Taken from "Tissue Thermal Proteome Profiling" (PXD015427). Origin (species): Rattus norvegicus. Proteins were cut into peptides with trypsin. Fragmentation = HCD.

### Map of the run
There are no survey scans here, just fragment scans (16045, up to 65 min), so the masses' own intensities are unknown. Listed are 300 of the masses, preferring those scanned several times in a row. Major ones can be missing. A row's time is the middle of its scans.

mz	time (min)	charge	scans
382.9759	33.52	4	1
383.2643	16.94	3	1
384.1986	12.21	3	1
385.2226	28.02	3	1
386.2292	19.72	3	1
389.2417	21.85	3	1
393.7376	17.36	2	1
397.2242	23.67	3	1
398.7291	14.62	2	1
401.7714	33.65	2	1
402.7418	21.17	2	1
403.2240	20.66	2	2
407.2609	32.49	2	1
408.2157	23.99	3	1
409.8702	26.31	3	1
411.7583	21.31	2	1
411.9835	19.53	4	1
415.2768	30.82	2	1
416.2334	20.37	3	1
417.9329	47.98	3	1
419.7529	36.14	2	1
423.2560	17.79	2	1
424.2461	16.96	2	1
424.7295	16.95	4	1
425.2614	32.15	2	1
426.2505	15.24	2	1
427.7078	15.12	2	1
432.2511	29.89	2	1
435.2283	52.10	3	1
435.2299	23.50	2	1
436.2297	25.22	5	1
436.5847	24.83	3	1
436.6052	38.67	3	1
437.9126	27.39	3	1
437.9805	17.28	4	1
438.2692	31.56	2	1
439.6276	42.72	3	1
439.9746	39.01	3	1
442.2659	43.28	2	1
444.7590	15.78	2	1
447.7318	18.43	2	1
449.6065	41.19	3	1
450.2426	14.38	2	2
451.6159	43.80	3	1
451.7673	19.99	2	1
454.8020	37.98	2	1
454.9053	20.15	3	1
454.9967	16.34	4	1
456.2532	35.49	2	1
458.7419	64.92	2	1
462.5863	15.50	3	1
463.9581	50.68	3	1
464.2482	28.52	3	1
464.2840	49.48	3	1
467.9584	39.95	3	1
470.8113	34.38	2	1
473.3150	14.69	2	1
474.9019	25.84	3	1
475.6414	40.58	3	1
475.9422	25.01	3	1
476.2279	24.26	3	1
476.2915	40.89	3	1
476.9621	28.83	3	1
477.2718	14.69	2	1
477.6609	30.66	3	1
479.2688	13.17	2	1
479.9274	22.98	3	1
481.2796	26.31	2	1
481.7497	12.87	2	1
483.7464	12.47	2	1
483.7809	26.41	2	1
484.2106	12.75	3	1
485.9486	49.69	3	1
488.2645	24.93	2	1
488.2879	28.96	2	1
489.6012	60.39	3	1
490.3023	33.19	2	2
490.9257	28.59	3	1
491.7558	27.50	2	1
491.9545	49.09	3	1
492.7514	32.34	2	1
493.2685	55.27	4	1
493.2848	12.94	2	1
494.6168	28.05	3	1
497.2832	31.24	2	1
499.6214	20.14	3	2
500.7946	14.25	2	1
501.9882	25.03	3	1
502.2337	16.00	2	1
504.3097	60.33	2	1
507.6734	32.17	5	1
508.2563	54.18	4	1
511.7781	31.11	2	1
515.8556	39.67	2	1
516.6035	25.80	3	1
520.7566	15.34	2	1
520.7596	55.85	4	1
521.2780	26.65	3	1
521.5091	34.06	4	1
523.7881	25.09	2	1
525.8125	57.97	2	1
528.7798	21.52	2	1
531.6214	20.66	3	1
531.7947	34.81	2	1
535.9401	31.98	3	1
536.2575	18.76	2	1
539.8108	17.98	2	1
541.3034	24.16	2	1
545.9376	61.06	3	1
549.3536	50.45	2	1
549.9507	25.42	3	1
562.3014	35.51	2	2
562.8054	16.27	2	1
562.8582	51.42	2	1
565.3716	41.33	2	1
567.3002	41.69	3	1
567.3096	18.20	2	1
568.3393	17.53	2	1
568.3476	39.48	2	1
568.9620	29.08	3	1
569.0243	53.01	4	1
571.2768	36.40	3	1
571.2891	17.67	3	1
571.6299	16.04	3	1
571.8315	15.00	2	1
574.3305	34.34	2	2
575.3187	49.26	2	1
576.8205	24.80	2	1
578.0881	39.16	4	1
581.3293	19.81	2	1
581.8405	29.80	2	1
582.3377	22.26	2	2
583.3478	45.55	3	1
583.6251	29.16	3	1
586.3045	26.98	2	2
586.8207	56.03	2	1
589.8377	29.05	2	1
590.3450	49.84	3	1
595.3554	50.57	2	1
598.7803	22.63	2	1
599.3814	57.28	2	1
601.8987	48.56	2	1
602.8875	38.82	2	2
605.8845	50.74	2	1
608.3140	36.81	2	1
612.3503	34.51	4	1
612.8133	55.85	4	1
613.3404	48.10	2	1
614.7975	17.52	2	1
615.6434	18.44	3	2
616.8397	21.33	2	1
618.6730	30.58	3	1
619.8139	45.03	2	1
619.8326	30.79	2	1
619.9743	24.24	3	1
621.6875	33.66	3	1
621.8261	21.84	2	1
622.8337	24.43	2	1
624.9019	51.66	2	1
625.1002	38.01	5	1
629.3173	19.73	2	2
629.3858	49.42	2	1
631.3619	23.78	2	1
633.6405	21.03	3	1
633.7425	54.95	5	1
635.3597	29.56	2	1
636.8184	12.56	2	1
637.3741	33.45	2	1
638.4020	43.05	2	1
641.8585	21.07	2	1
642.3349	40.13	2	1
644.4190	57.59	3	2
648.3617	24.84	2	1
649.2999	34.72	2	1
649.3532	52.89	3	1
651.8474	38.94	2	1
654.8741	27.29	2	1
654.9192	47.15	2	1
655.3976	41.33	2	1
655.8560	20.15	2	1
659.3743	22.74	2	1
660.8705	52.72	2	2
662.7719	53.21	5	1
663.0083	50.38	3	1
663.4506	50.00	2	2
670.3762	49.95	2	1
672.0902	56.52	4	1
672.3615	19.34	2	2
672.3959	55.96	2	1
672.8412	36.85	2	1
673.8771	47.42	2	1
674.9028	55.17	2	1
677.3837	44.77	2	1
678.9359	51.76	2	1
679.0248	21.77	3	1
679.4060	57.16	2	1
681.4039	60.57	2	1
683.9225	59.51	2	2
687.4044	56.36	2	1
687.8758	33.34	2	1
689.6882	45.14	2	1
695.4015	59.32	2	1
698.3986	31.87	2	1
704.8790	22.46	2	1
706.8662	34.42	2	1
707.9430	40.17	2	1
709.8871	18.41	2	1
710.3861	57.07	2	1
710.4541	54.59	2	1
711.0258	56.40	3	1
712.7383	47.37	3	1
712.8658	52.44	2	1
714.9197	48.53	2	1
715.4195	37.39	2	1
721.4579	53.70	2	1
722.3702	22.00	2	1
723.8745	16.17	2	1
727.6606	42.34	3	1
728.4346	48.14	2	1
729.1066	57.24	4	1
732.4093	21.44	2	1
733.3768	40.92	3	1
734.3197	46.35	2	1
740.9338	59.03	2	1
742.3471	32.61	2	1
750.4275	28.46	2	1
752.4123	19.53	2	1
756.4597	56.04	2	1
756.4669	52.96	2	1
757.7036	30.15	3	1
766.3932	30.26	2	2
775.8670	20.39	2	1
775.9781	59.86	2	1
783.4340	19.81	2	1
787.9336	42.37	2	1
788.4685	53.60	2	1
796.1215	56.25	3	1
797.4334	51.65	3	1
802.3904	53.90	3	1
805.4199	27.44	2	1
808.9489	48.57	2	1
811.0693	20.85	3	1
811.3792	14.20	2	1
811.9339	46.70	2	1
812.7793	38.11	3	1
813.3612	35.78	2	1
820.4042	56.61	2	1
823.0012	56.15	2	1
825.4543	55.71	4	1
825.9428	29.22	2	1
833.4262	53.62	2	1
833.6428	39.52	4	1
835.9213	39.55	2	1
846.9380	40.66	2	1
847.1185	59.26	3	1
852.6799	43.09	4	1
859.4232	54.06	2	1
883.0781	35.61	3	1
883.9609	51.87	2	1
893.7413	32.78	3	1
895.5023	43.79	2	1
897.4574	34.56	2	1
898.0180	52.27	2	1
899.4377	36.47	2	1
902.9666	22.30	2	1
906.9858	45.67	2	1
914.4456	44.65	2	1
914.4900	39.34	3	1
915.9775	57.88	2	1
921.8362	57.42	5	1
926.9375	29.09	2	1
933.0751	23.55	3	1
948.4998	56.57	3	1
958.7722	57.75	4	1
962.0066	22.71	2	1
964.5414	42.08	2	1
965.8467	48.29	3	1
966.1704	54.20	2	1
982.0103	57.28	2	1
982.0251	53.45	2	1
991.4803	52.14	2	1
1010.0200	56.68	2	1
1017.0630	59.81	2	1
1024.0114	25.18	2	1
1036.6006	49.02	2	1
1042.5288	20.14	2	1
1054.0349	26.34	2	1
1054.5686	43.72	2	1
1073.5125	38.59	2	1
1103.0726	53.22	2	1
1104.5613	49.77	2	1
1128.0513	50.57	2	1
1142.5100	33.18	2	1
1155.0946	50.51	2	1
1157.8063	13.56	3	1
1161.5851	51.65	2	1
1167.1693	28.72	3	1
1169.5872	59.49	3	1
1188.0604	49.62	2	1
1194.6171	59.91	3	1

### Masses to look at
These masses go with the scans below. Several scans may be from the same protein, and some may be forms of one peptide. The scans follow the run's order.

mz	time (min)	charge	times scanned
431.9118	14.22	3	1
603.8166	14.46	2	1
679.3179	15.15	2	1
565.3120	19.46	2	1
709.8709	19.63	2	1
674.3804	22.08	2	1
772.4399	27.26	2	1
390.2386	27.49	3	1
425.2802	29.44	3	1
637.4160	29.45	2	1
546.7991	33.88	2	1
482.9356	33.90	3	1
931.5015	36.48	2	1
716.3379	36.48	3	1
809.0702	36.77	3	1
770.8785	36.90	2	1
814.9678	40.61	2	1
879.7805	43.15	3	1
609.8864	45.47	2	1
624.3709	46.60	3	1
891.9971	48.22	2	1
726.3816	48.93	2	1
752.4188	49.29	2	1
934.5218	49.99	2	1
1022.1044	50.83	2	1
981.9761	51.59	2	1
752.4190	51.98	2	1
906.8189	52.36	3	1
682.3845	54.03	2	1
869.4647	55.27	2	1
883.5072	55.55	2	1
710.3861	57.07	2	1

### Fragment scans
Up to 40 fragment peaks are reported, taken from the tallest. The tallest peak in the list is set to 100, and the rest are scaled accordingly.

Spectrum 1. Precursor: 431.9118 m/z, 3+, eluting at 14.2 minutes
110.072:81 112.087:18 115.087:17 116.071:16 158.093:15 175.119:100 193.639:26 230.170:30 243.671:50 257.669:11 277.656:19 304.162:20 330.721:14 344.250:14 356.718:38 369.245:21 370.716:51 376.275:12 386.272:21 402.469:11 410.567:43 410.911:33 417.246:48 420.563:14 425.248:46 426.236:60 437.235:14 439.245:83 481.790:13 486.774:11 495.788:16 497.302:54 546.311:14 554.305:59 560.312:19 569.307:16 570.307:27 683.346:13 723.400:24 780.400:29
Putative peptide: (+229.16)-RQPEHLER [very high]
From: Vasodilator-stimulated phosphoprotein (Vasp, F7EWC1)
Peak annotations: 175.12 (y1) | 304.16 (y2) | 417.25 (y3) | 554.31 (y4) | 277.66 (y4²⁺) | 683.35 (y5) | 780.40 (y6) | 386.27 (b1) | 193.64 (b1²⁺) | 257.67 (b2²⁺) | 370.72 (b4²⁺) | 439.25 (b5²⁺) | 495.79 (b6²⁺) | 560.31 (b7²⁺) | 158.09 (y1-NH3) | 497.30 (b2-NH3) | 723.40 (b4-NH3) | 426.24 (prec-NH3³⁺) | 110.07 (Imm-H) | 112.09 (Imm-R-NH3) | 230.17 (intact tag)

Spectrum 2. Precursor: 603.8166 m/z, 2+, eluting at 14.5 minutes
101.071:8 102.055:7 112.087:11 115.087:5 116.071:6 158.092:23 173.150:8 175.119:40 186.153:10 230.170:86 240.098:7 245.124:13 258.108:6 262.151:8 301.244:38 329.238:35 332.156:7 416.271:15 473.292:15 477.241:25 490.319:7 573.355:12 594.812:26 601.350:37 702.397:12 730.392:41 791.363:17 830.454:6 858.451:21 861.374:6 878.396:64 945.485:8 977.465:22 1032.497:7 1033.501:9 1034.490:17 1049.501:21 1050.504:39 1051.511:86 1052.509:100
Putative peptide: (+229.16)-VSGQEQSSR [very high]
From: Angel homolog 2 (Angel2, F1LT13)
Peak annotations: 175.12 (y1) | 262.15 (y2) | 477.24 (y4) | 791.36 (y7) | 878.40 (y8) | 329.24 (b1) | 416.27 (b2) | 473.29 (b3) | 601.35 (b4) | 730.39 (b5) | 858.45 (b6) | 945.49 (b7) | 158.09 (y1-NH3) | 245.12 (y2-NH3) | 332.16 (y3-NH3) | 861.37 (y8-NH3) | 301.24 (a1) | 573.36 (a4) | 702.40 (a5) | 830.45 (a6) | 594.81 (prec-H2O²⁺) | 240.10 (internal QE-H2O) | 258.11 (internal QE) | 101.07 (Imm-Q) | 102.06 (Imm-E) | 112.09 (Imm-R-NH3) | 230.17 (intact tag)

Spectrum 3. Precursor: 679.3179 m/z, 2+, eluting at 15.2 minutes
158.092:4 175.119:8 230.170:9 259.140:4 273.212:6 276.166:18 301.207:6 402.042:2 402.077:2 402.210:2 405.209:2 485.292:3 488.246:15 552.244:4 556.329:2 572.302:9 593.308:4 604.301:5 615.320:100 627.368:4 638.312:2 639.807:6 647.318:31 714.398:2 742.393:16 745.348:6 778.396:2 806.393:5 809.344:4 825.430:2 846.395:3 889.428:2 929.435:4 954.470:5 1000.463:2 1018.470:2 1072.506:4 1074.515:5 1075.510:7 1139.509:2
Putative peptide: (+229.16)-AM(+15.99)TAADM(+15.99)ETR [very high]
From: Calpain-5 (Capn5, Q8R4C0)
Peak annotations: 175.12 (y1) | 276.17 (y2) | 405.21 (y3) | 552.24 (y4) | 809.34 (y7) | 301.21 (b1) | 806.39 (b6) | 158.09 (y1-NH3) | 259.14 (y2-NH3) | 488.25 (y4-CH4SO) | 745.35 (y7-CH4SO) | 846.40 (y8-CH4SO) | 485.29 (b3-CH4SO) | 556.33 (b4-CH4SO) | 627.37 (b5-CH4SO) | 742.39 (b6-CH4SO) | 889.43 (b7-CH4SO) | 1018.47 (b8-CH4SO) | 273.21 (a1) | 778.40 (a6) | 647.32 (prec-CH4SO²⁺) | 230.17 (intact tag)

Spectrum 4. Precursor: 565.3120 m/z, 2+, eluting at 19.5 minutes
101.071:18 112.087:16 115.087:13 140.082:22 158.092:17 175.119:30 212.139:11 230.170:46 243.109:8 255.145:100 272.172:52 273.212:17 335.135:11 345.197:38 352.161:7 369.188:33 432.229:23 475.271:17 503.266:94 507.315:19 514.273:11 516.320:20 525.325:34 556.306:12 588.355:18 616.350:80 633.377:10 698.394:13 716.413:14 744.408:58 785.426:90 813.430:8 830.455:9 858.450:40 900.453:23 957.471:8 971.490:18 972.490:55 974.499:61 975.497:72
Putative peptide: (+229.16)-DSAIQNPR [very high]
From: GPI inositol-deacylase (Pgap1, Q765A7)
Peak annotations: 175.12 (y1) | 272.17 (y2) | 514.27 (y4) | 698.39 (y6) | 785.43 (y7) | 345.20 (b1) | 432.23 (b2) | 503.27 (b3) | 616.35 (b4) | 744.41 (b5) | 858.45 (b6) | 158.09 (y1-NH3) | 255.15 (y2-NH3) | 369.19 (y3-NH3) | 475.27 (a3) | 588.36 (a4) | 716.41 (a5) | 830.46 (a6) | 556.31 (prec-H2O²⁺) | 243.11 (internal QN) | 101.07 (Imm-Q) | 112.09 (Imm-R-NH3) | 230.17 (intact tag)

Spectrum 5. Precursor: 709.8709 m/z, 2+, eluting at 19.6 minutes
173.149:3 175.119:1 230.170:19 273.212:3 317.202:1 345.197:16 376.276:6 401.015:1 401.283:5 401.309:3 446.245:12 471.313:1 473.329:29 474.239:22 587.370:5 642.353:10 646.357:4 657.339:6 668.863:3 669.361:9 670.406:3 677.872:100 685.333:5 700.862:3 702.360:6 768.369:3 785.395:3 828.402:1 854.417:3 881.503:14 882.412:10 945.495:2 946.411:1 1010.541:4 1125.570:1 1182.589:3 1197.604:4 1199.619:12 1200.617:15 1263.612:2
Putative peptide: (+229.16)-DEPNM(+15.99)NPK(+229.16) [very high]
From: Dysferlin (Dysf, A0A0G2K7B6)
Peak annotations: 376.28 (y1) | 473.33 (y2) | 587.37 (y3) | 945.50 (y6) | 345.20 (b1) | 474.24 (b2) | 685.33 (b4) | 946.41 (b6) | 670.41 (y4-CH4SO) | 881.50 (y6-CH4SO) | 1010.54 (y7-CH4SO) | 768.37 (b5-CH4SO) | 882.41 (b6-CH4SO) | 317.20 (a1) | 446.25 (a2) | 657.34 (a4) | 677.87 (prec-CH4SO²⁺) | 700.86 (prec-H2O²⁺) | 230.17 (intact tag)

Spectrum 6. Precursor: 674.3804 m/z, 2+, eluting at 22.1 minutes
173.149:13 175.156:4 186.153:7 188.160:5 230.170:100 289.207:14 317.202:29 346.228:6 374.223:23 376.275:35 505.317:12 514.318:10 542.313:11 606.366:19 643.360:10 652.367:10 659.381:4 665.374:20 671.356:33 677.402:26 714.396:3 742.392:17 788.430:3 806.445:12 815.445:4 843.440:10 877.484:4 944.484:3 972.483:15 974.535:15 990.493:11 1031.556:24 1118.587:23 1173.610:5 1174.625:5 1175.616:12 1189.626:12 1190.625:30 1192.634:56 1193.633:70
Putative peptide: (+229.16)-SGPAEATEK(+229.16) [very high]
From: C-type mannose receptor 2 (Mrc2, Q4TU93)
Peak annotations: 376.28 (y1) | 505.32 (y2) | 606.37 (y3) | 677.40 (y4) | 806.45 (y5) | 877.48 (y6) | 974.54 (y7) | 1031.56 (y8) | 317.20 (b1) | 374.22 (b2) | 542.31 (b4) | 671.36 (b5) | 742.39 (b6) | 843.44 (b7) | 972.48 (b8) | 788.43 (y5-H2O) | 289.21 (a1) | 346.23 (a2) | 514.32 (a4) | 643.36 (a5) | 714.40 (a6) | 815.45 (a7) | 944.48 (a8) | 665.37 (prec-H2O²⁺) | 230.17 (intact tag)

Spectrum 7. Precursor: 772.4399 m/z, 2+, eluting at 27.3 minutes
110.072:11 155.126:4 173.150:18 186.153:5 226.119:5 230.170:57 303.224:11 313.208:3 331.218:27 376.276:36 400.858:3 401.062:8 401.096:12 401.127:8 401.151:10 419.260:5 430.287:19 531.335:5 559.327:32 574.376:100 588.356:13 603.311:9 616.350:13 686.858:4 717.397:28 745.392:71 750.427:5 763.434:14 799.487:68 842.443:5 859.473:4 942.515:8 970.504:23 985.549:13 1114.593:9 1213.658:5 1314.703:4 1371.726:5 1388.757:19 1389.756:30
Putative peptide: (+229.16)-TVEGEPQPTK(+229.16) [very high]
From: 1-phosphatidylinositol 3-phosphate 5-kinase (Pikfyve, A0A8I5YBG1)
Peak annotations: 376.28 (y1) | 574.38 (y3) | 799.49 (y5) | 985.55 (y7) | 1114.59 (y8) | 1213.66 (y9) | 331.22 (b1) | 430.29 (b2) | 559.33 (b3) | 616.35 (b4) | 745.39 (b5) | 842.44 (b6) | 970.50 (b7) | 303.22 (a1) | 531.34 (a3) | 588.36 (a4) | 717.40 (a5) | 942.52 (a7) | 763.43 (prec-H2O²⁺) | 226.12 (internal PQ) | 230.17 (intact tag)

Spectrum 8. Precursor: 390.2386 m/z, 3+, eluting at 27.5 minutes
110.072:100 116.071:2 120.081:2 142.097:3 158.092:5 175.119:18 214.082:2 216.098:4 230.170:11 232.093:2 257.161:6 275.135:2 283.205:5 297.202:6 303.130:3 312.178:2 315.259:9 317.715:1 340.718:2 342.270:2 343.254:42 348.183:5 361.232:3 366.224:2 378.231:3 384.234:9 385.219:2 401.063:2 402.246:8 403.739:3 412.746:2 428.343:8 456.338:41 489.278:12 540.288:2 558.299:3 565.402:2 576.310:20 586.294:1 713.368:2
Putative peptide: (+229.16)-LLHSSGAVR [very high]
From: Protein FAM234A (Fam234a, Q5M7W6)
Peak annotations: 175.12 (y1) | 402.25 (y4) | 489.28 (y5) | 576.31 (y6) | 713.37 (y7) | 343.25 (b1) | 456.34 (b2) | 297.20 (b3²⁺) | 340.72 (b4²⁺) | 384.23 (b5²⁺) | 412.75 (b6²⁺) | 158.09 (y1-NH3) | 257.16 (y2-NH3) | 385.22 (y4-NH3) | 558.30 (y6-H2O) | 348.18 (y7-H2O²⁺) | 403.74 (b6-H2O²⁺) | 315.26 (a1) | 428.34 (a2) | 565.40 (a3) | 214.08 (internal SSG-H2O) | 216.10 (internal SGA) | 232.09 (internal SSG) | 303.13 (internal SSGA) | 110.07 (Imm-H) | 230.17 (intact tag)

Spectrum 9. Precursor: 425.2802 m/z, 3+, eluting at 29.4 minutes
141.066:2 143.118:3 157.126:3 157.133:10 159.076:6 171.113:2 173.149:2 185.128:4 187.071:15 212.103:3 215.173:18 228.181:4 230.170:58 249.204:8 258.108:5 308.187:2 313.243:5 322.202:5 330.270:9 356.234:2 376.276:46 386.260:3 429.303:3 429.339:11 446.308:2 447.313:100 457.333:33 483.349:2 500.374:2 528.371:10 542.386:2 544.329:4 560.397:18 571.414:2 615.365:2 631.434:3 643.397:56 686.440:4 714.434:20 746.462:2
Putative peptide: K(+229.16)VADALAK(+229.16) [high]
From: Hemoglobin subunit alpha-1/2 (Hba1, P01946) (or a close relative)
Peak annotations: 376.28 (y1) | 447.31 (y2) | 560.40 (y3) | 631.43 (y4) | 746.46 (y5) | 457.33 (b2) | 528.37 (b3) | 643.40 (b4) | 322.20 (b4²⁺) | 714.43 (b5) | 429.30 (y2-H2O) | 542.39 (y3-H2O) | 330.27 (a1) | 429.34 (a2) | 500.37 (a3) | 686.44 (a5) | 143.12 (internal VA-CO) | 157.13 (internal AL-CO) | 159.08 (internal AD-CO) | 171.11 (internal VA) | 185.13 (internal AL) | 187.07 (internal AD) | 258.11 (internal ADA) | 230.17 (intact tag)

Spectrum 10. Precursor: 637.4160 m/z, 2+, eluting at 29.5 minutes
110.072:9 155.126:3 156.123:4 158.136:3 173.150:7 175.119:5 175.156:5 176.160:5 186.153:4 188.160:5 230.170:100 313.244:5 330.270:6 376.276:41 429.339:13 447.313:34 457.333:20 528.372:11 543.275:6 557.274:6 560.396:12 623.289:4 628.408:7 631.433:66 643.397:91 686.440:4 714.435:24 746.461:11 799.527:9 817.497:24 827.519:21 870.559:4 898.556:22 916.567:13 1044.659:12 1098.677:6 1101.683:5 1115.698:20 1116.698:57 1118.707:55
The same neutral mass as scan 9, at another charge and at about the same time. The peaks in common include scan 9's b3, b4, b5, y1, y2, y3, y4 and y5.
Putative peptide: K(+229.16)VADALAK(+229.16) [low]; else (+229.16)-KVADALAK(+229.16) [low]
The fragments leave the site open.
From: Hemoglobin subunit alpha-1/2 (Hba1, P01946) (or a close relative)
Peak annotations, taking the likeliest candidate: 376.28 (y1) | 447.31 (y2) | 560.40 (y3) | 631.43 (y4) | 746.46 (y5) | 817.50 (y6) | 916.57 (y7) | 457.33 (b2) | 528.37 (b3) | 643.40 (b4) | 714.44 (b5) | 827.52 (b6) | 898.56 (b7) | 330.27 (a1) | 429.34 (a2) | 686.44 (a5) | 799.53 (a6) | 870.56 (a7) | 628.41 (prec-H2O²⁺) | 230.17 (intact tag)

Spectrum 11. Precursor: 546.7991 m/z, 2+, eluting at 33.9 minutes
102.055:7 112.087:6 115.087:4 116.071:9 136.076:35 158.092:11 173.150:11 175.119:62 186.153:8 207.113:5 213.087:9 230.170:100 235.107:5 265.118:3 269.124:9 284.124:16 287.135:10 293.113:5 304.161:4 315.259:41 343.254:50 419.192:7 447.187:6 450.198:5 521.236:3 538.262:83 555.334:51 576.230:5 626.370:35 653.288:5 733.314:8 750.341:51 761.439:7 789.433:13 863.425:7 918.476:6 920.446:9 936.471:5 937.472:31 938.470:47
Putative peptide: (+229.16)-LPDAYER [very high]
From: Glucose-6-phosphate 1-dehydrogenase (G6pdx, P05370)
Peak annotations: 175.12 (y1) | 304.16 (y2) | 538.26 (y4) | 653.29 (y5) | 750.34 (y6) | 343.25 (b1) | 555.33 (b3) | 626.37 (b4) | 789.43 (b5) | 918.48 (b6) | 158.09 (y1-NH3) | 287.14 (y2-NH3) | 450.20 (y3-NH3) | 521.24 (y4-NH3) | 733.31 (y6-NH3) | 315.26 (a1) | 761.44 (a5) | 207.11 (internal AY-CO) | 213.09 (internal PD) | 235.11 (internal AY) | 265.12 (internal YE-CO) | 284.12 (internal PDA) | 293.11 (internal YE) | 447.19 (internal PDAY) | 576.23 (internal PDAYE) | 102.06 (Imm-E) | 112.09 (Imm-R-NH3) | 136.08 (Imm-Y) | 230.17 (intact tag)

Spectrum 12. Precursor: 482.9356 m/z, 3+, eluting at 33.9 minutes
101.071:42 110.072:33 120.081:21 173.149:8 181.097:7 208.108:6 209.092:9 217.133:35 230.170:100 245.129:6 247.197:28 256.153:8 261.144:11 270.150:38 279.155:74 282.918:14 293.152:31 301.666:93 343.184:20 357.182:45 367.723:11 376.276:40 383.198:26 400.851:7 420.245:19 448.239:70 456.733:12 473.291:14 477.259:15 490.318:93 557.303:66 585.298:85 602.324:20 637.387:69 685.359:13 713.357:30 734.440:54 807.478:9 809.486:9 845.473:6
Putative peptide: (+229.16)-W(+31.99)HQPFNK(+229.16) [high]
From: Serpin family B member 9 (Serpinb9, A0A8I6A0T8)
Peak annotations: 376.28 (y1) | 490.32 (y2) | 637.39 (y3) | 734.44 (y4) | 367.72 (y4²⁺) | 448.24 (b1) | 585.30 (b2) | 293.15 (b2²⁺) | 713.36 (b3) | 357.18 (b3²⁺) | 473.29 (y2-NH3) | 845.47 (y5-NH3) | 420.25 (a1) | 557.30 (a2) | 685.36 (a3) | 477.26 (prec-NH3³⁺) | 217.13 (internal PF-CO) | 245.13 (internal PF) | 101.07 (Imm-Q) | 110.07 (Imm-H) | 120.08 (Imm-F) | 230.17 (intact tag)

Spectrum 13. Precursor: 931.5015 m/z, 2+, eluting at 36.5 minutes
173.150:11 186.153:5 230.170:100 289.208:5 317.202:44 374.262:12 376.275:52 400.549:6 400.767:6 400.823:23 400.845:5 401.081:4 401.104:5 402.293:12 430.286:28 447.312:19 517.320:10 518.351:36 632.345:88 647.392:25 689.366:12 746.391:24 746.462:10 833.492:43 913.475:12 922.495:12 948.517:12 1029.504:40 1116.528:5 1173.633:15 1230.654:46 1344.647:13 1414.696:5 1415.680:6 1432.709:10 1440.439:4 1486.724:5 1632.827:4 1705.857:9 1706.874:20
Putative peptide: (+229.16)-SLSDGGPADSVEAAK(+229.16) [very high]
From: Nucleosome assembly protein 1-like 4 (Nap1l4, Q5U2Z3)
Peak annotations: 376.28 (y1) | 447.31 (y2) | 518.35 (y3) | 647.39 (y4) | 746.46 (y5) | 833.49 (y6) | 948.52 (y7) | 1173.63 (y10) | 1230.65 (y11) | 1432.71 (y13) | 317.20 (b1) | 430.29 (b2) | 517.32 (b3) | 632.35 (b4) | 689.37 (b5) | 746.39 (b6) | 1029.50 (b9) | 1116.53 (b10) | 1344.65 (b12) | 1415.68 (b13) | 1486.72 (b14) | 1414.70 (y13-H2O) | 289.21 (a1) | 402.29 (a2) | 922.50 (prec-H2O²⁺) | 230.17 (intact tag)

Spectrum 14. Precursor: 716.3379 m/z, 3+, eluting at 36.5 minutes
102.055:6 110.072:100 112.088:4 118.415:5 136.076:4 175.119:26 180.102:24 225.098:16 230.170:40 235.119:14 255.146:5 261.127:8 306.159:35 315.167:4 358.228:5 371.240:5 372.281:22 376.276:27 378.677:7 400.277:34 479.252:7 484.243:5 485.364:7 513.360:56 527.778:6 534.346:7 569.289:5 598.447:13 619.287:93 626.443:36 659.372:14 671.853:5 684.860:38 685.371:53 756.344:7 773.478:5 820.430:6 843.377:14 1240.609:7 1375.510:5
Putative peptide: (+229.16)-GIIIM(+15.99)GEDDDSHPSEMR [very high]
From: PITH domain-containing protein 1 (Pithd1, A0A8I6AJ04)
Peak annotations: 175.12 (y1) | 306.16 (y2) | 619.29 (y5) | 756.34 (y6) | 378.68 (y6²⁺) | 843.38 (y7) | 400.28 (b2) | 513.36 (b3) | 626.44 (b4) | 773.48 (b5) | 372.28 (a2) | 485.36 (a3) | 598.45 (a4) | 225.10 (internal SH) | 235.12 (internal HP) | 261.13 (internal IM(+15.99)) | 102.06 (Imm-E) | 110.07 (Imm-H) | 112.09 (Imm-R-NH3) | 230.17 (intact tag)

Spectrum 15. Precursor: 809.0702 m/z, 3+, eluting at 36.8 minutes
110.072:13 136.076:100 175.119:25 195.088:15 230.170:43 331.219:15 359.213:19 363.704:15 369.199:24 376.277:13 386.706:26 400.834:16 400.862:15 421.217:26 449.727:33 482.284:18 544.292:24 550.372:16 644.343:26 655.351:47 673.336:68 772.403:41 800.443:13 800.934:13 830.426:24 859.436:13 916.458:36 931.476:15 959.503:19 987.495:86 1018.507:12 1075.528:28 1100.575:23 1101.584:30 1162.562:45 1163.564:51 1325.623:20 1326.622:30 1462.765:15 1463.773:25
Putative peptide: (+229.16)-EGQEVSGALYSGSTGYQIGHR [very high]
From: Protein FAM234A (Fam234a, Q5M7W6)
Peak annotations: 175.12 (y1) | 369.20 (y3) | 482.28 (y4) | 830.43 (y7) | 931.48 (y8) | 1018.51 (y9) | 1075.53 (y10) | 1162.56 (y11) | 1325.62 (y12) | 359.21 (b1) | 544.29 (b3) | 673.34 (b4) | 772.40 (b5) | 859.44 (b6) | 916.46 (b7) | 987.50 (b8) | 1100.58 (b9) | 331.22 (a1) | 959.50 (a8) | 195.09 (internal GH) | 110.07 (Imm-H) | 136.08 (Imm-Y) | 230.17 (intact tag) | 1101.58 (b9 iso1) | 1163.56 (y11 iso1) | 1326.62 (y12 iso1)

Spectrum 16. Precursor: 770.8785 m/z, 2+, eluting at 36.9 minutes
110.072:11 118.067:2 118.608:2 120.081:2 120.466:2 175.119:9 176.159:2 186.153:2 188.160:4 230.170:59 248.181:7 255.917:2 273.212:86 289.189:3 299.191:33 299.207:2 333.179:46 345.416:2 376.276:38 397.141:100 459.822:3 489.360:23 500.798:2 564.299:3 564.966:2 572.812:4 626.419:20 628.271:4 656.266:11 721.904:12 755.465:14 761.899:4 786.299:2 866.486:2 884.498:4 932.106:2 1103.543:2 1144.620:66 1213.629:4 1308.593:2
Putative peptide: no peptide assigned

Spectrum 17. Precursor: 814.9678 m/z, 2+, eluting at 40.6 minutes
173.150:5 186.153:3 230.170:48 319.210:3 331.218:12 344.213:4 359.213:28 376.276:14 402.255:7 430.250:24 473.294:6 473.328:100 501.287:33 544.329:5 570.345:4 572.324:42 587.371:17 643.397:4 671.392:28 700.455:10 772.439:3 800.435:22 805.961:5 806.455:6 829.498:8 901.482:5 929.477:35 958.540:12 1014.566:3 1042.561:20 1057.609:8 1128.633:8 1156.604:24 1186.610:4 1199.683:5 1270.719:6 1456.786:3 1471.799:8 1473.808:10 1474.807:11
Putative peptide: (+229.16)-EAAAVEELNPK(+229.16) [very high]
From: Nucleosome assembly protein 1-like 4 (Nap1l4, Q5U2Z3)
Peak annotations: 376.28 (y1) | 473.33 (y2) | 587.37 (y3) | 700.46 (y4) | 829.50 (y5) | 958.54 (y6) | 1057.61 (y7) | 1199.68 (y9) | 1270.72 (y10) | 359.21 (b1) | 430.25 (b2) | 501.29 (b3) | 572.32 (b4) | 671.39 (b5) | 800.44 (b6) | 929.48 (b7) | 1042.56 (b8) | 1156.60 (b9) | 570.35 (y3-NH3) | 331.22 (a1) | 402.26 (a2) | 473.29 (a3) | 544.33 (a4) | 643.40 (a5) | 772.44 (a6) | 901.48 (a7) | 1014.57 (a8) | 805.96 (prec-H2O²⁺) | 806.46 (prec-NH3²⁺) | 230.17 (intact tag)

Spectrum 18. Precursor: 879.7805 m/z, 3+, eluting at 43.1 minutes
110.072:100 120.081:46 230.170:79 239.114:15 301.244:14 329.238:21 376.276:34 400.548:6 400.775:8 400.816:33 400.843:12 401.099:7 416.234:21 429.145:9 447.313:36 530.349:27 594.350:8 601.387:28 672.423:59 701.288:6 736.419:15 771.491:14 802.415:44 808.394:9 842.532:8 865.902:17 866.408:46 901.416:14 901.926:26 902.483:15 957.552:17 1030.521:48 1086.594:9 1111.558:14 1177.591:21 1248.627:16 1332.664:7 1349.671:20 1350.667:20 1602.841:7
Putative peptide: no confident match

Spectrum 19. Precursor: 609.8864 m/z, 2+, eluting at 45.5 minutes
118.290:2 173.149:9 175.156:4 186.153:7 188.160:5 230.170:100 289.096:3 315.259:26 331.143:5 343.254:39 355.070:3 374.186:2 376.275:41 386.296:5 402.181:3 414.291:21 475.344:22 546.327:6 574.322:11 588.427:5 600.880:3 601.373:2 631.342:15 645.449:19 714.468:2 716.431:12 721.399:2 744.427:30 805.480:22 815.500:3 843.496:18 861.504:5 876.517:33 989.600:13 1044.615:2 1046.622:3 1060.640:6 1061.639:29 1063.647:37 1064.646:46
Putative peptide: (+229.16)-LAC(+57.02)GLVK(+229.16) [very high]
From: Calpain-5 (Capn5, Q8R4C0)
Peak annotations: 376.28 (y1) | 475.34 (y2) | 588.43 (y3) | 645.45 (y4) | 805.48 (y5) | 876.52 (y6) | 343.25 (b1) | 414.29 (b2) | 574.32 (b3) | 631.34 (b4) | 744.43 (b5) | 843.50 (b6) | 315.26 (a1) | 386.30 (a2) | 546.33 (a3) | 716.43 (a5) | 815.50 (a6) | 600.88 (prec-H2O²⁺) | 601.37 (prec-NH3²⁺) | 289.10 (internal AC(+57.02)G) | 331.14 (internal C(+57.02)GL) | 402.18 (internal AC(+57.02)GL) | 230.17 (intact tag)

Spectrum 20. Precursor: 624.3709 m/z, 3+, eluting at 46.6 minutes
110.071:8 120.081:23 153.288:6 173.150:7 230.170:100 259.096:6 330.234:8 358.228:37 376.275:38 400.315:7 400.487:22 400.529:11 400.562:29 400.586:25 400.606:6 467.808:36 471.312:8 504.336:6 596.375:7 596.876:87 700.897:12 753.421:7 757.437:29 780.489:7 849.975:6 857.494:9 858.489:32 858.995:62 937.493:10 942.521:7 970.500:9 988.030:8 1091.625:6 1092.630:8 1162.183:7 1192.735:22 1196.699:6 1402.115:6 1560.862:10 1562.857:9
Putative peptide: (+229.16)-QIFGFDSNK(+229.16)K(+229.16) [high]
From: Dysferlin (Dysf, A0A0G2K7B6)
Peak annotations: 376.28 (y1) | 467.81 (y4²⁺) | 1196.70 (y6) | 700.90 (y8²⁺) | 757.44 (y9²⁺) | 358.23 (b1) | 471.31 (b2) | 937.49 (b6) | 330.23 (a1) | 120.08 (Imm-F) | 230.17 (intact tag)

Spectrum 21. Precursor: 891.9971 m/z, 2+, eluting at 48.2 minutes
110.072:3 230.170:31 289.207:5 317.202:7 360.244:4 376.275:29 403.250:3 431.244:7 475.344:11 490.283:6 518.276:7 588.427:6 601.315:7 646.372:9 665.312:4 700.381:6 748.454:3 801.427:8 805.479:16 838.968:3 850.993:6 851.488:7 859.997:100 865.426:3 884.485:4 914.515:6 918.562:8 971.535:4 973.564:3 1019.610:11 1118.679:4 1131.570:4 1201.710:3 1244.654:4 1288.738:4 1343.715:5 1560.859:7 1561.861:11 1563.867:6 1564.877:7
Putative peptide: (+229.16)-SNSM(+15.99)VTLGC(+57.02)LVK(+229.16) [very high]
From: Ig gamma-2A chain C region (Igg-2a, P20760) (or a close relative)
Peak annotations: 376.28 (y1) | 475.34 (y2) | 588.43 (y3) | 748.45 (y4) | 805.48 (y5) | 918.56 (y6) | 1019.61 (y7) | 1118.68 (y8) | 317.20 (b1) | 431.24 (b2) | 518.28 (b3) | 665.31 (b4) | 865.43 (b6) | 1201.71 (y9-CH4SO) | 601.32 (b4-CH4SO) | 700.38 (b5-CH4SO) | 801.43 (b6-CH4SO) | 914.52 (b7-CH4SO) | 971.54 (b8-CH4SO) | 1131.57 (b9-CH4SO) | 1244.65 (b10-CH4SO) | 1343.72 (b11-CH4SO) | 289.21 (a1) | 403.25 (a2) | 490.28 (a3) | 860.00 (prec-CH4SO²⁺) | 230.17 (intact tag)

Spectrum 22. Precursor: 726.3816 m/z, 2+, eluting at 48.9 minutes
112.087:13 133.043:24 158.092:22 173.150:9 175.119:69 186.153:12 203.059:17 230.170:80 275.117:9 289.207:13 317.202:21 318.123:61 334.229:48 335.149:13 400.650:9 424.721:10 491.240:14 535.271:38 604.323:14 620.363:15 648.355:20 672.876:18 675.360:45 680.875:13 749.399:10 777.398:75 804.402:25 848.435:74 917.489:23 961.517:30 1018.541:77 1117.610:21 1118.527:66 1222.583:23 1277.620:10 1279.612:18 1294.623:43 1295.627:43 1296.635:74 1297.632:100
Putative peptide: (+229.16)-SW(+31.99)IEALGVC(+57.02)R [high]
From: C-type mannose receptor 2 (Mrc2, Q4TU93)
Peak annotations: 175.12 (y1) | 335.15 (y2) | 491.24 (y4) | 604.32 (y5) | 675.36 (y6) | 804.40 (y7) | 917.49 (y8) | 317.20 (b1) | 535.27 (b2) | 648.36 (b3) | 777.40 (b4) | 848.44 (b5) | 961.52 (b6) | 1018.54 (b7) | 1117.61 (b8) | 158.09 (y1-NH3) | 318.12 (y2-NH3) | 1118.53 (y9-NH3) | 289.21 (a1) | 620.36 (a3) | 749.40 (a4) | 112.09 (Imm-R-NH3) | 133.04 (Imm-C(cam)) | 230.17 (intact tag)

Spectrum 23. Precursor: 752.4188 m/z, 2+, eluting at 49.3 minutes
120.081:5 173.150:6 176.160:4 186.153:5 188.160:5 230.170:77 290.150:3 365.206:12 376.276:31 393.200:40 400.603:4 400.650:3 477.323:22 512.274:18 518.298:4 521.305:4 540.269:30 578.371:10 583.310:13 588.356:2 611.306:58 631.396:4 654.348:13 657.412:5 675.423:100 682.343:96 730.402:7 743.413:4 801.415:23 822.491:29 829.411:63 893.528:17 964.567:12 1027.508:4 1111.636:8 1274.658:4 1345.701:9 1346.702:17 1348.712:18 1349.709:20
Putative peptide: (+229.16)-M(+31.99)FAAFPTTK(+229.16) [high]
From: Hemoglobin subunit alpha-1/2 (Hba1, P01946) (or a close relative)
Peak annotations: 376.28 (y1) | 477.32 (y2) | 578.37 (y3) | 675.42 (y4) | 822.49 (y5) | 893.53 (y6) | 964.57 (y7) | 1111.64 (y8) | 393.20 (b1) | 540.27 (b2) | 611.31 (b3) | 682.34 (b4) | 829.41 (b5) | 1027.51 (b7) | 657.41 (y4-H2O) | 365.21 (a1) | 512.27 (a2) | 583.31 (a3) | 654.35 (a4) | 801.42 (a5) | 743.41 (prec-H2O²⁺) | 290.15 (internal FAA) | 120.08 (Imm-F) | 230.17 (intact tag)

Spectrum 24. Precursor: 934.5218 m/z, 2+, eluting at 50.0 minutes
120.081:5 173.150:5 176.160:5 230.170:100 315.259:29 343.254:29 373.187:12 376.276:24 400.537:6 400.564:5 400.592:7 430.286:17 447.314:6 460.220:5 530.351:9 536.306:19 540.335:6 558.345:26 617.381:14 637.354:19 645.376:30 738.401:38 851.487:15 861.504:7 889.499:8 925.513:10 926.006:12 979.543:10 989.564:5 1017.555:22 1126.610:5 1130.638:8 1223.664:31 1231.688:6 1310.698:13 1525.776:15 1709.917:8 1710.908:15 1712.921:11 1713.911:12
Putative peptide: (+229.16)-ISQSPFQITTC(+57.02)K(+229.16) [very high]
From: Angiogenin ribonuclease 2 (Ang2, Q5GAM5)
Peak annotations: 376.28 (y1) | 536.31 (y2) | 637.35 (y3) | 738.40 (y4) | 851.49 (y5) | 979.54 (y6) | 1126.61 (y7) | 1223.66 (y8) | 1310.70 (y9) | 1525.78 (y11) | 343.25 (b1) | 430.29 (b2) | 558.35 (b3) | 645.38 (b4) | 889.50 (b6) | 1017.56 (b7) | 1130.64 (b8) | 1231.69 (b9) | 540.34 (b3-H2O) | 315.26 (a1) | 530.35 (a3) | 617.38 (a4) | 861.50 (a6) | 989.56 (a7) | 925.51 (prec-H2O²⁺) | 926.01 (prec-NH3²⁺) | 373.19 (internal PFQ) | 460.22 (internal QSPF) | 120.08 (Imm-F) | 230.17 (intact tag)

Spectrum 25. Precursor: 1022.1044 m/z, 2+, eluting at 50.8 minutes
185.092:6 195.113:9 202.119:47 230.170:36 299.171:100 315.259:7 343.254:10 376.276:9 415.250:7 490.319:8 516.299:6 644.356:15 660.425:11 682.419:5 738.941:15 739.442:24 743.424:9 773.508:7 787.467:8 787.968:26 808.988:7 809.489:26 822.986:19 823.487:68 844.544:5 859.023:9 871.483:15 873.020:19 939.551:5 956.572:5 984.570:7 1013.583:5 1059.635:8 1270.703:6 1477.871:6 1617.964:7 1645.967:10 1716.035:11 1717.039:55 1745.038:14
Putative peptide: (+229.16)-GQTQVQISQALGLNK(+229.16) [very high]
From: Serpin family B member 9 (Serpinb9, A0A8I6A0T8)
Peak annotations: 376.28 (y1) | 490.32 (y2) | 660.43 (y4) | 773.51 (y5) | 844.54 (y6) | 1059.64 (y8) | 415.25 (b2) | 516.30 (b3) | 644.36 (b4) | 743.42 (b5) | 871.48 (b6) | 984.57 (b7) | 1270.70 (b10) | 956.57 (a7) | 1013.58 (prec-NH3²⁺) | 230.17 (intact tag)

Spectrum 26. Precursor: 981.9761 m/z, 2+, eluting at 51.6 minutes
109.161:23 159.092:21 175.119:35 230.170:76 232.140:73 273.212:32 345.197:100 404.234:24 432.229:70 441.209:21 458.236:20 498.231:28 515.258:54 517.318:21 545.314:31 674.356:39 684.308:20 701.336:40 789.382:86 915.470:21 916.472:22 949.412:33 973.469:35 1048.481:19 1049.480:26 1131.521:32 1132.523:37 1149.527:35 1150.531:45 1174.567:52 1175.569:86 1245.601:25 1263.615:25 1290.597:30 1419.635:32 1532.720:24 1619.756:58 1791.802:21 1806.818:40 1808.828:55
Putative peptide: (+229.16)-DSLEDC(+57.02)VTIWGPEGR [very high]
From: C-type mannose receptor 2 (Mrc2, Q4TU93)
Peak annotations: 175.12 (y1) | 232.14 (y2) | 458.24 (y4) | 515.26 (y5) | 701.34 (y6) | 915.47 (y8) | 1174.57 (y10) | 345.20 (b1) | 432.23 (b2) | 545.31 (b3) | 674.36 (b4) | 789.38 (b5) | 949.41 (b6) | 1048.48 (b7) | 1149.53 (b8) | 441.21 (y4-NH3) | 498.23 (y5-NH3) | 684.31 (y6-NH3) | 1131.52 (b8-H2O) | 404.23 (a2) | 517.32 (a3) | 973.47 (prec-NH3²⁺) | 159.09 (Imm-W) | 230.17 (intact tag) | 916.47 (y8 iso1) | 1132.52 (b8-H2O iso1) | 1150.53 (b8 iso1)

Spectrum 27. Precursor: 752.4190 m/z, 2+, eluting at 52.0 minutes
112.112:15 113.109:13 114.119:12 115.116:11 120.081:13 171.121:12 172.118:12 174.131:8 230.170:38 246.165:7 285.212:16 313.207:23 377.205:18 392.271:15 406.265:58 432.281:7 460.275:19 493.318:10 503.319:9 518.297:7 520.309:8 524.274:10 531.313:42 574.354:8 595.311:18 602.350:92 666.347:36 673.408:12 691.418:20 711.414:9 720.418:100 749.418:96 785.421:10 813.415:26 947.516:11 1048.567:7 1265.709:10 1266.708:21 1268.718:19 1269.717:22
Putative peptide: (+229.16)-M(+15.99)FAAFP(+15.99)TTK(+229.16) [low]
From: Hemoglobin subunit alpha-1/2 (Hba1, P01946) (or a close relative), if the peptide is right
Peak annotations: 691.42 (y4) | 377.21 (b1) | 524.27 (b2) | 595.31 (b3) | 666.35 (b4) | 813.42 (b5) | 673.41 (y4-H2O) | 460.28 (b2-CH4SO) | 531.31 (b3-CH4SO) | 602.35 (b4-CH4SO) | 749.42 (b5-CH4SO) | 785.42 (a5) | 720.42 (prec-CH4SO²⁺) | 120.08 (Imm-F) | 230.17 (intact tag)

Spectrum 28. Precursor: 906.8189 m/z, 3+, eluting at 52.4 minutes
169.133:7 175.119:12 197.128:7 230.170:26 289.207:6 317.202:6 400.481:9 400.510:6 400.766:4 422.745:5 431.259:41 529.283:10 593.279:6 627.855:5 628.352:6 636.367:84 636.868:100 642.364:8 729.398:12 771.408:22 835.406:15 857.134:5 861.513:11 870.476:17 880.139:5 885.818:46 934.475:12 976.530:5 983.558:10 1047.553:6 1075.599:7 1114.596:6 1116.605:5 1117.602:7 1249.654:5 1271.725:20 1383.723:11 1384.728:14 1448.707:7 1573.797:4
Putative peptide: (+229.16)-SM(+15.99)EIEVLVDADPVVDNSQK(+229.16)R [very high]
From: Isoform 1 of Cytosolic acyl coenzyme A thioester hydrolase (Acot7, Q64559-1) (or a close relative)
Peak annotations: 175.12 (y1) | 861.51 (y5) | 431.26 (y5²⁺) | 976.53 (y6) | 1075.60 (y7) | 1271.73 (y9) | 636.37 (y9²⁺) | 729.40 (y11²⁺) | 317.20 (b1) | 593.28 (b3) | 835.41 (b5) | 934.48 (b6) | 1047.55 (b7) | 422.75 (y5-NH3²⁺) | 627.86 (y9-NH3²⁺) | 529.28 (b3-CH4SO) | 642.36 (b4-CH4SO) | 771.41 (b5-CH4SO) | 870.48 (b6-CH4SO) | 983.56 (b7-CH4SO) | 1383.72 (b11-CH4SO) | 289.21 (a1) | 169.13 (internal PV-CO) | 197.13 (internal PV) | 230.17 (intact tag) | 628.35 (y9-NH3²⁺ iso1) | 636.87 (y9²⁺ iso1) | 1384.73 (b11-CH4SO iso1)

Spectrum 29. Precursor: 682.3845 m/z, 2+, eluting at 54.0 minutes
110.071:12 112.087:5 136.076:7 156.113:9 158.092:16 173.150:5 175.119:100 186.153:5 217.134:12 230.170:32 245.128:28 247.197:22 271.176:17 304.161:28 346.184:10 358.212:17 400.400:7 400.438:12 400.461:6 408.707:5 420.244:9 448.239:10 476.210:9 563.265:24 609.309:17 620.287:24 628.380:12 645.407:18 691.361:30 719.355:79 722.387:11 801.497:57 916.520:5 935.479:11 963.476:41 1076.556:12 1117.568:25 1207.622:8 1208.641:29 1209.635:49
Putative peptide: (+229.16)-W(+31.99)DGVPFILR [high]
From: Glucose-6-phosphate 1-dehydrogenase (G6pdx, P05370)
Peak annotations: 175.12 (y1) | 645.41 (y5) | 801.50 (y7) | 916.52 (y8) | 448.24 (b1) | 563.27 (b2) | 620.29 (b3) | 719.36 (b4) | 963.48 (b6) | 1076.56 (b7) | 158.09 (y1-NH3) | 271.18 (y2-NH3) | 628.38 (y5-NH3) | 420.24 (a1) | 691.36 (a4) | 935.48 (a6) | 217.13 (internal PF-CO) | 245.13 (internal PF) | 358.21 (internal PFI) | 112.09 (Imm-R-NH3) | 230.17 (intact tag)

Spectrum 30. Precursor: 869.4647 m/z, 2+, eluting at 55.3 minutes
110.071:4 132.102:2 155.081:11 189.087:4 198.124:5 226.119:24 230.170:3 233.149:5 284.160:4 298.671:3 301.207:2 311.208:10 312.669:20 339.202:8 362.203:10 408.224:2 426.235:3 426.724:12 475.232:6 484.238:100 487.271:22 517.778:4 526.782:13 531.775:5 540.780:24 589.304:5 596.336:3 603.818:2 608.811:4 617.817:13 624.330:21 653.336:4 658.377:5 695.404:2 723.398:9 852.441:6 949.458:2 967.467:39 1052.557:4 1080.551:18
Putative peptide: (+229.16)-AADHVEDLPGALSTL [very high]
From: Hemoglobin subunit alpha-1/2 (Hba1, P01946) (or a close relative)
Peak annotations: 132.10 (y1) | 233.15 (y2) | 658.38 (y7) | 301.21 (b1) | 487.27 (b3) | 624.33 (b4) | 723.40 (b5) | 852.44 (b6) | 967.47 (b7) | 484.24 (b7²⁺) | 1080.55 (b8) | 540.78 (b8²⁺) | 589.30 (b9²⁺) | 617.82 (b10²⁺) | 653.34 (b11²⁺) | 949.46 (b7-H2O) | 475.23 (b7-H2O²⁺) | 531.78 (b8-H2O²⁺) | 608.81 (b10-H2O²⁺) | 596.34 (a4) | 695.40 (a5) | 1052.56 (a8) | 155.08 (internal PG) | 189.09 (internal ST) | 226.12 (internal PGA) | 339.20 (internal LPGA) | 426.24 (internal PGALS) | 110.07 (Imm-H) | 230.17 (intact tag)

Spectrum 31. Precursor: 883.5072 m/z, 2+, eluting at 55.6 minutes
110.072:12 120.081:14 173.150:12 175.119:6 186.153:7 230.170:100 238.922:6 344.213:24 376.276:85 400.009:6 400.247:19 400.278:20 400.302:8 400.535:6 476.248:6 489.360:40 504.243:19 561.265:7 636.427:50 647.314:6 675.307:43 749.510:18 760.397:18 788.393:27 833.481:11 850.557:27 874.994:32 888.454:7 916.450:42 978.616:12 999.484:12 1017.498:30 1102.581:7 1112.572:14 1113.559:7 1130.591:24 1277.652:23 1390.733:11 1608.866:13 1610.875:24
Putative peptide: (+229.16)-NC(+57.02)GNLQTIFLK(+229.16) [very high]
From: Dysferlin (Dysf, A0A0G2K7B6)
Peak annotations: 376.28 (y1) | 489.36 (y2) | 636.43 (y3) | 749.51 (y4) | 850.56 (y5) | 978.62 (y6) | 344.21 (b1) | 504.24 (b2) | 561.27 (b3) | 675.31 (b4) | 788.39 (b5) | 916.45 (b6) | 1017.50 (b7) | 1130.59 (b8) | 1277.65 (b9) | 1390.73 (b10) | 999.48 (b7-H2O) | 1112.57 (b8-H2O) | 1113.56 (b8-NH3) | 476.25 (a2) | 647.31 (a4) | 760.40 (a5) | 888.45 (a6) | 1102.58 (a8) | 874.99 (prec-NH3²⁺) | 120.08 (Imm-F) | 230.17 (intact tag)

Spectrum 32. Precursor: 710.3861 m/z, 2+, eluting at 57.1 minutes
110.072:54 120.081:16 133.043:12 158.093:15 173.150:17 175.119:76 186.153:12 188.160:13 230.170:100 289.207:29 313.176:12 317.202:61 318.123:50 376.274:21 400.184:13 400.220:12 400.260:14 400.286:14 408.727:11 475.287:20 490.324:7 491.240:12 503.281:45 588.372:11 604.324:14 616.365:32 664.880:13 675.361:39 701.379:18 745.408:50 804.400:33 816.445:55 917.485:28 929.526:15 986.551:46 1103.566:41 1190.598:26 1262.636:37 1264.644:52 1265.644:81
Against scan 22, the neutral mass is about 31.99 Da lighter. Recurring here: scan 22's b1, y1, y4, y5, y6, y7 and y8. Shifted by that mass: scan 22's b2 to 503.28, b3 to 616.37, b4 to 745.41, b5 to 816.45, b6 to 929.53.
Putative peptide: (+229.16)-SWIEALGVC(+57.02)R [very high]
From: C-type mannose receptor 2 (Mrc2, Q4TU93)
Peak annotations: 175.12 (y1) | 491.24 (y4) | 604.32 (y5) | 675.36 (y6) | 804.40 (y7) | 917.49 (y8) | 1103.57 (y9) | 317.20 (b1) | 503.28 (b2) | 616.37 (b3) | 745.41 (b4) | 816.45 (b5) | 929.53 (b6) | 986.55 (b7) | 158.09 (y1-NH3) | 318.12 (y2-NH3) | 289.21 (a1) | 475.29 (a2) | 588.37 (a3) | 701.38 (prec-H2O²⁺) | 133.04 (Imm-C(cam)) | 230.17 (intact tag)

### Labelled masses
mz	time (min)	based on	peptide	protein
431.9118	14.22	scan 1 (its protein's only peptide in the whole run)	(+229.16)-RQPEHLER	Vasp (rests on one peptide)
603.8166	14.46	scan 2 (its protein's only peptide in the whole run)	(+229.16)-VSGQEQSSR	Angel2 (rests on one peptide)
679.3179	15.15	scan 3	(+229.16)-AM(+15.99)TAADM(+15.99)ETR	Capn5
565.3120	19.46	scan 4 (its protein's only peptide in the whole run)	(+229.16)-DSAIQNPR	Pgap1 (rests on one peptide)
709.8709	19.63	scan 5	(+229.16)-DEPNM(+15.99)NPK(+229.16)	Dysf
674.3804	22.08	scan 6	(+229.16)-SGPAEATEK(+229.16)	Mrc2
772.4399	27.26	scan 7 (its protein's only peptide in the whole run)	(+229.16)-TVEGEPQPTK(+229.16)	Pikfyve (rests on one peptide)
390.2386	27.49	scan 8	(+229.16)-LLHSSGAVR	Fam234a
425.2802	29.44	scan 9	K(+229.16)VADALAK(+229.16)	Hba1 (or a close relative)
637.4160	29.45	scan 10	K(+229.16)VADALAK(+229.16) (site uncertain)	Hba1 (or a close relative)
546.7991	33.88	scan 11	(+229.16)-LPDAYER	G6pdx
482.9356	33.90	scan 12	(+229.16)-W(+31.99)HQPFNK(+229.16)	Serpinb9
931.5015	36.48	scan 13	(+229.16)-SLSDGGPADSVEAAK(+229.16)	Nap1l4
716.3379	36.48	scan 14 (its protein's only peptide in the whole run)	(+229.16)-GIIIM(+15.99)GEDDDSHPSEMR	Pithd1 (rests on one peptide)
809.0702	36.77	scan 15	(+229.16)-EGQEVSGALYSGSTGYQIGHR	Fam234a
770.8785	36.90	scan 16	unknown	-
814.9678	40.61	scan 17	(+229.16)-EAAAVEELNPK(+229.16)	Nap1l4
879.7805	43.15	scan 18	unknown	-
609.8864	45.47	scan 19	(+229.16)-LAC(+57.02)GLVK(+229.16)	Capn5
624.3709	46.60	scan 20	(+229.16)-QIFGFDSNK(+229.16)K(+229.16)	Dysf
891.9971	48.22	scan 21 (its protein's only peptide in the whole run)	(+229.16)-SNSM(+15.99)VTLGC(+57.02)LVK(+229.16)	Igg-2a (or a close relative) (rests on one peptide)
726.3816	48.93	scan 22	(+229.16)-SW(+31.99)IEALGVC(+57.02)R	Mrc2
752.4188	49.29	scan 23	(+229.16)-M(+31.99)FAAFPTTK(+229.16)	Hba1 (or a close relative)
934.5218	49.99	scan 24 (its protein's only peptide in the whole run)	(+229.16)-ISQSPFQITTC(+57.02)K(+229.16)	Ang2 (rests on one peptide)
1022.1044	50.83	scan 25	(+229.16)-GQTQVQISQALGLNK(+229.16)	Serpinb9
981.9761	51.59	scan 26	(+229.16)-DSLEDC(+57.02)VTIWGPEGR	Mrc2
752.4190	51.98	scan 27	(+229.16)-M(+15.99)FAAFP(+15.99)TTK(+229.16) (only a guess)	Hba1 (or a close relative), if the peptide is right
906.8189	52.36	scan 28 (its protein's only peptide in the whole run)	(+229.16)-SM(+15.99)EIEVLVDADPVVDNSQK(+229.16)R	Acot7 (or a close relative) (rests on one peptide)
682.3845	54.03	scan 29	(+229.16)-W(+31.99)DGVPFILR	G6pdx
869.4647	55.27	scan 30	(+229.16)-AADHVEDLPGALSTL	Hba1 (or a close relative)
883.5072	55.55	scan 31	(+229.16)-NC(+57.02)GNLQTIFLK(+229.16)	Dysf
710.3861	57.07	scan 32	(+229.16)-SWIEALGVC(+57.02)R	Mrc2

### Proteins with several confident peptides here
- Scans 3 and 19: 2 peptides of Calpain-5 (Capn5, Q8R4C0). These scans cover residues 234-250 of its 640 residues.
- Scans 5, 20 and 31: 3 peptides of Dysferlin (Dysf, A0A0G2K7B6). These scans cover residues 438-447, 860-870 and 2061-2068 of its 2134 residues.
- Scans 6, 22, 26 and 32: 3 peptides of C-type mannose receptor 2 (Mrc2, Q4TU93). These scans cover residues 475-489, 695-704 and 1458-1466 of its 1480 residues.
- Scans 8 and 15: 2 peptides of Protein FAM234A (Fam234a, Q5M7W6). These scans cover residues 233-253 and 321-329 of its 552 residues.
- Scans 9, 10, 23 and 30: 3 peptides of Hemoglobin subunit alpha-1/2 (Hba1, P01946). These scans cover residues 33-41 and 62-84 of its 142 residues. Scan 27 may belong here too.
- Scans 11 and 29: 2 peptides of Glucose-6-phosphate 1-dehydrogenase (G6pdx, P05370). These scans cover residues 349-357 and 433-439 of its 515 residues.
- Scans 12 and 25: 2 peptides of Serpin family B member 9 (Serpinb9, A0A8I6A0T8). These scans cover residues 70-84 and 193-199 of its 396 residues.
- Scans 13 and 17: 2 peptides of Nucleosome assembly protein 1-like 4 (Nap1l4, Q5U2Z3). These scans cover residues 5-19 and 147-157 of its 386 residues.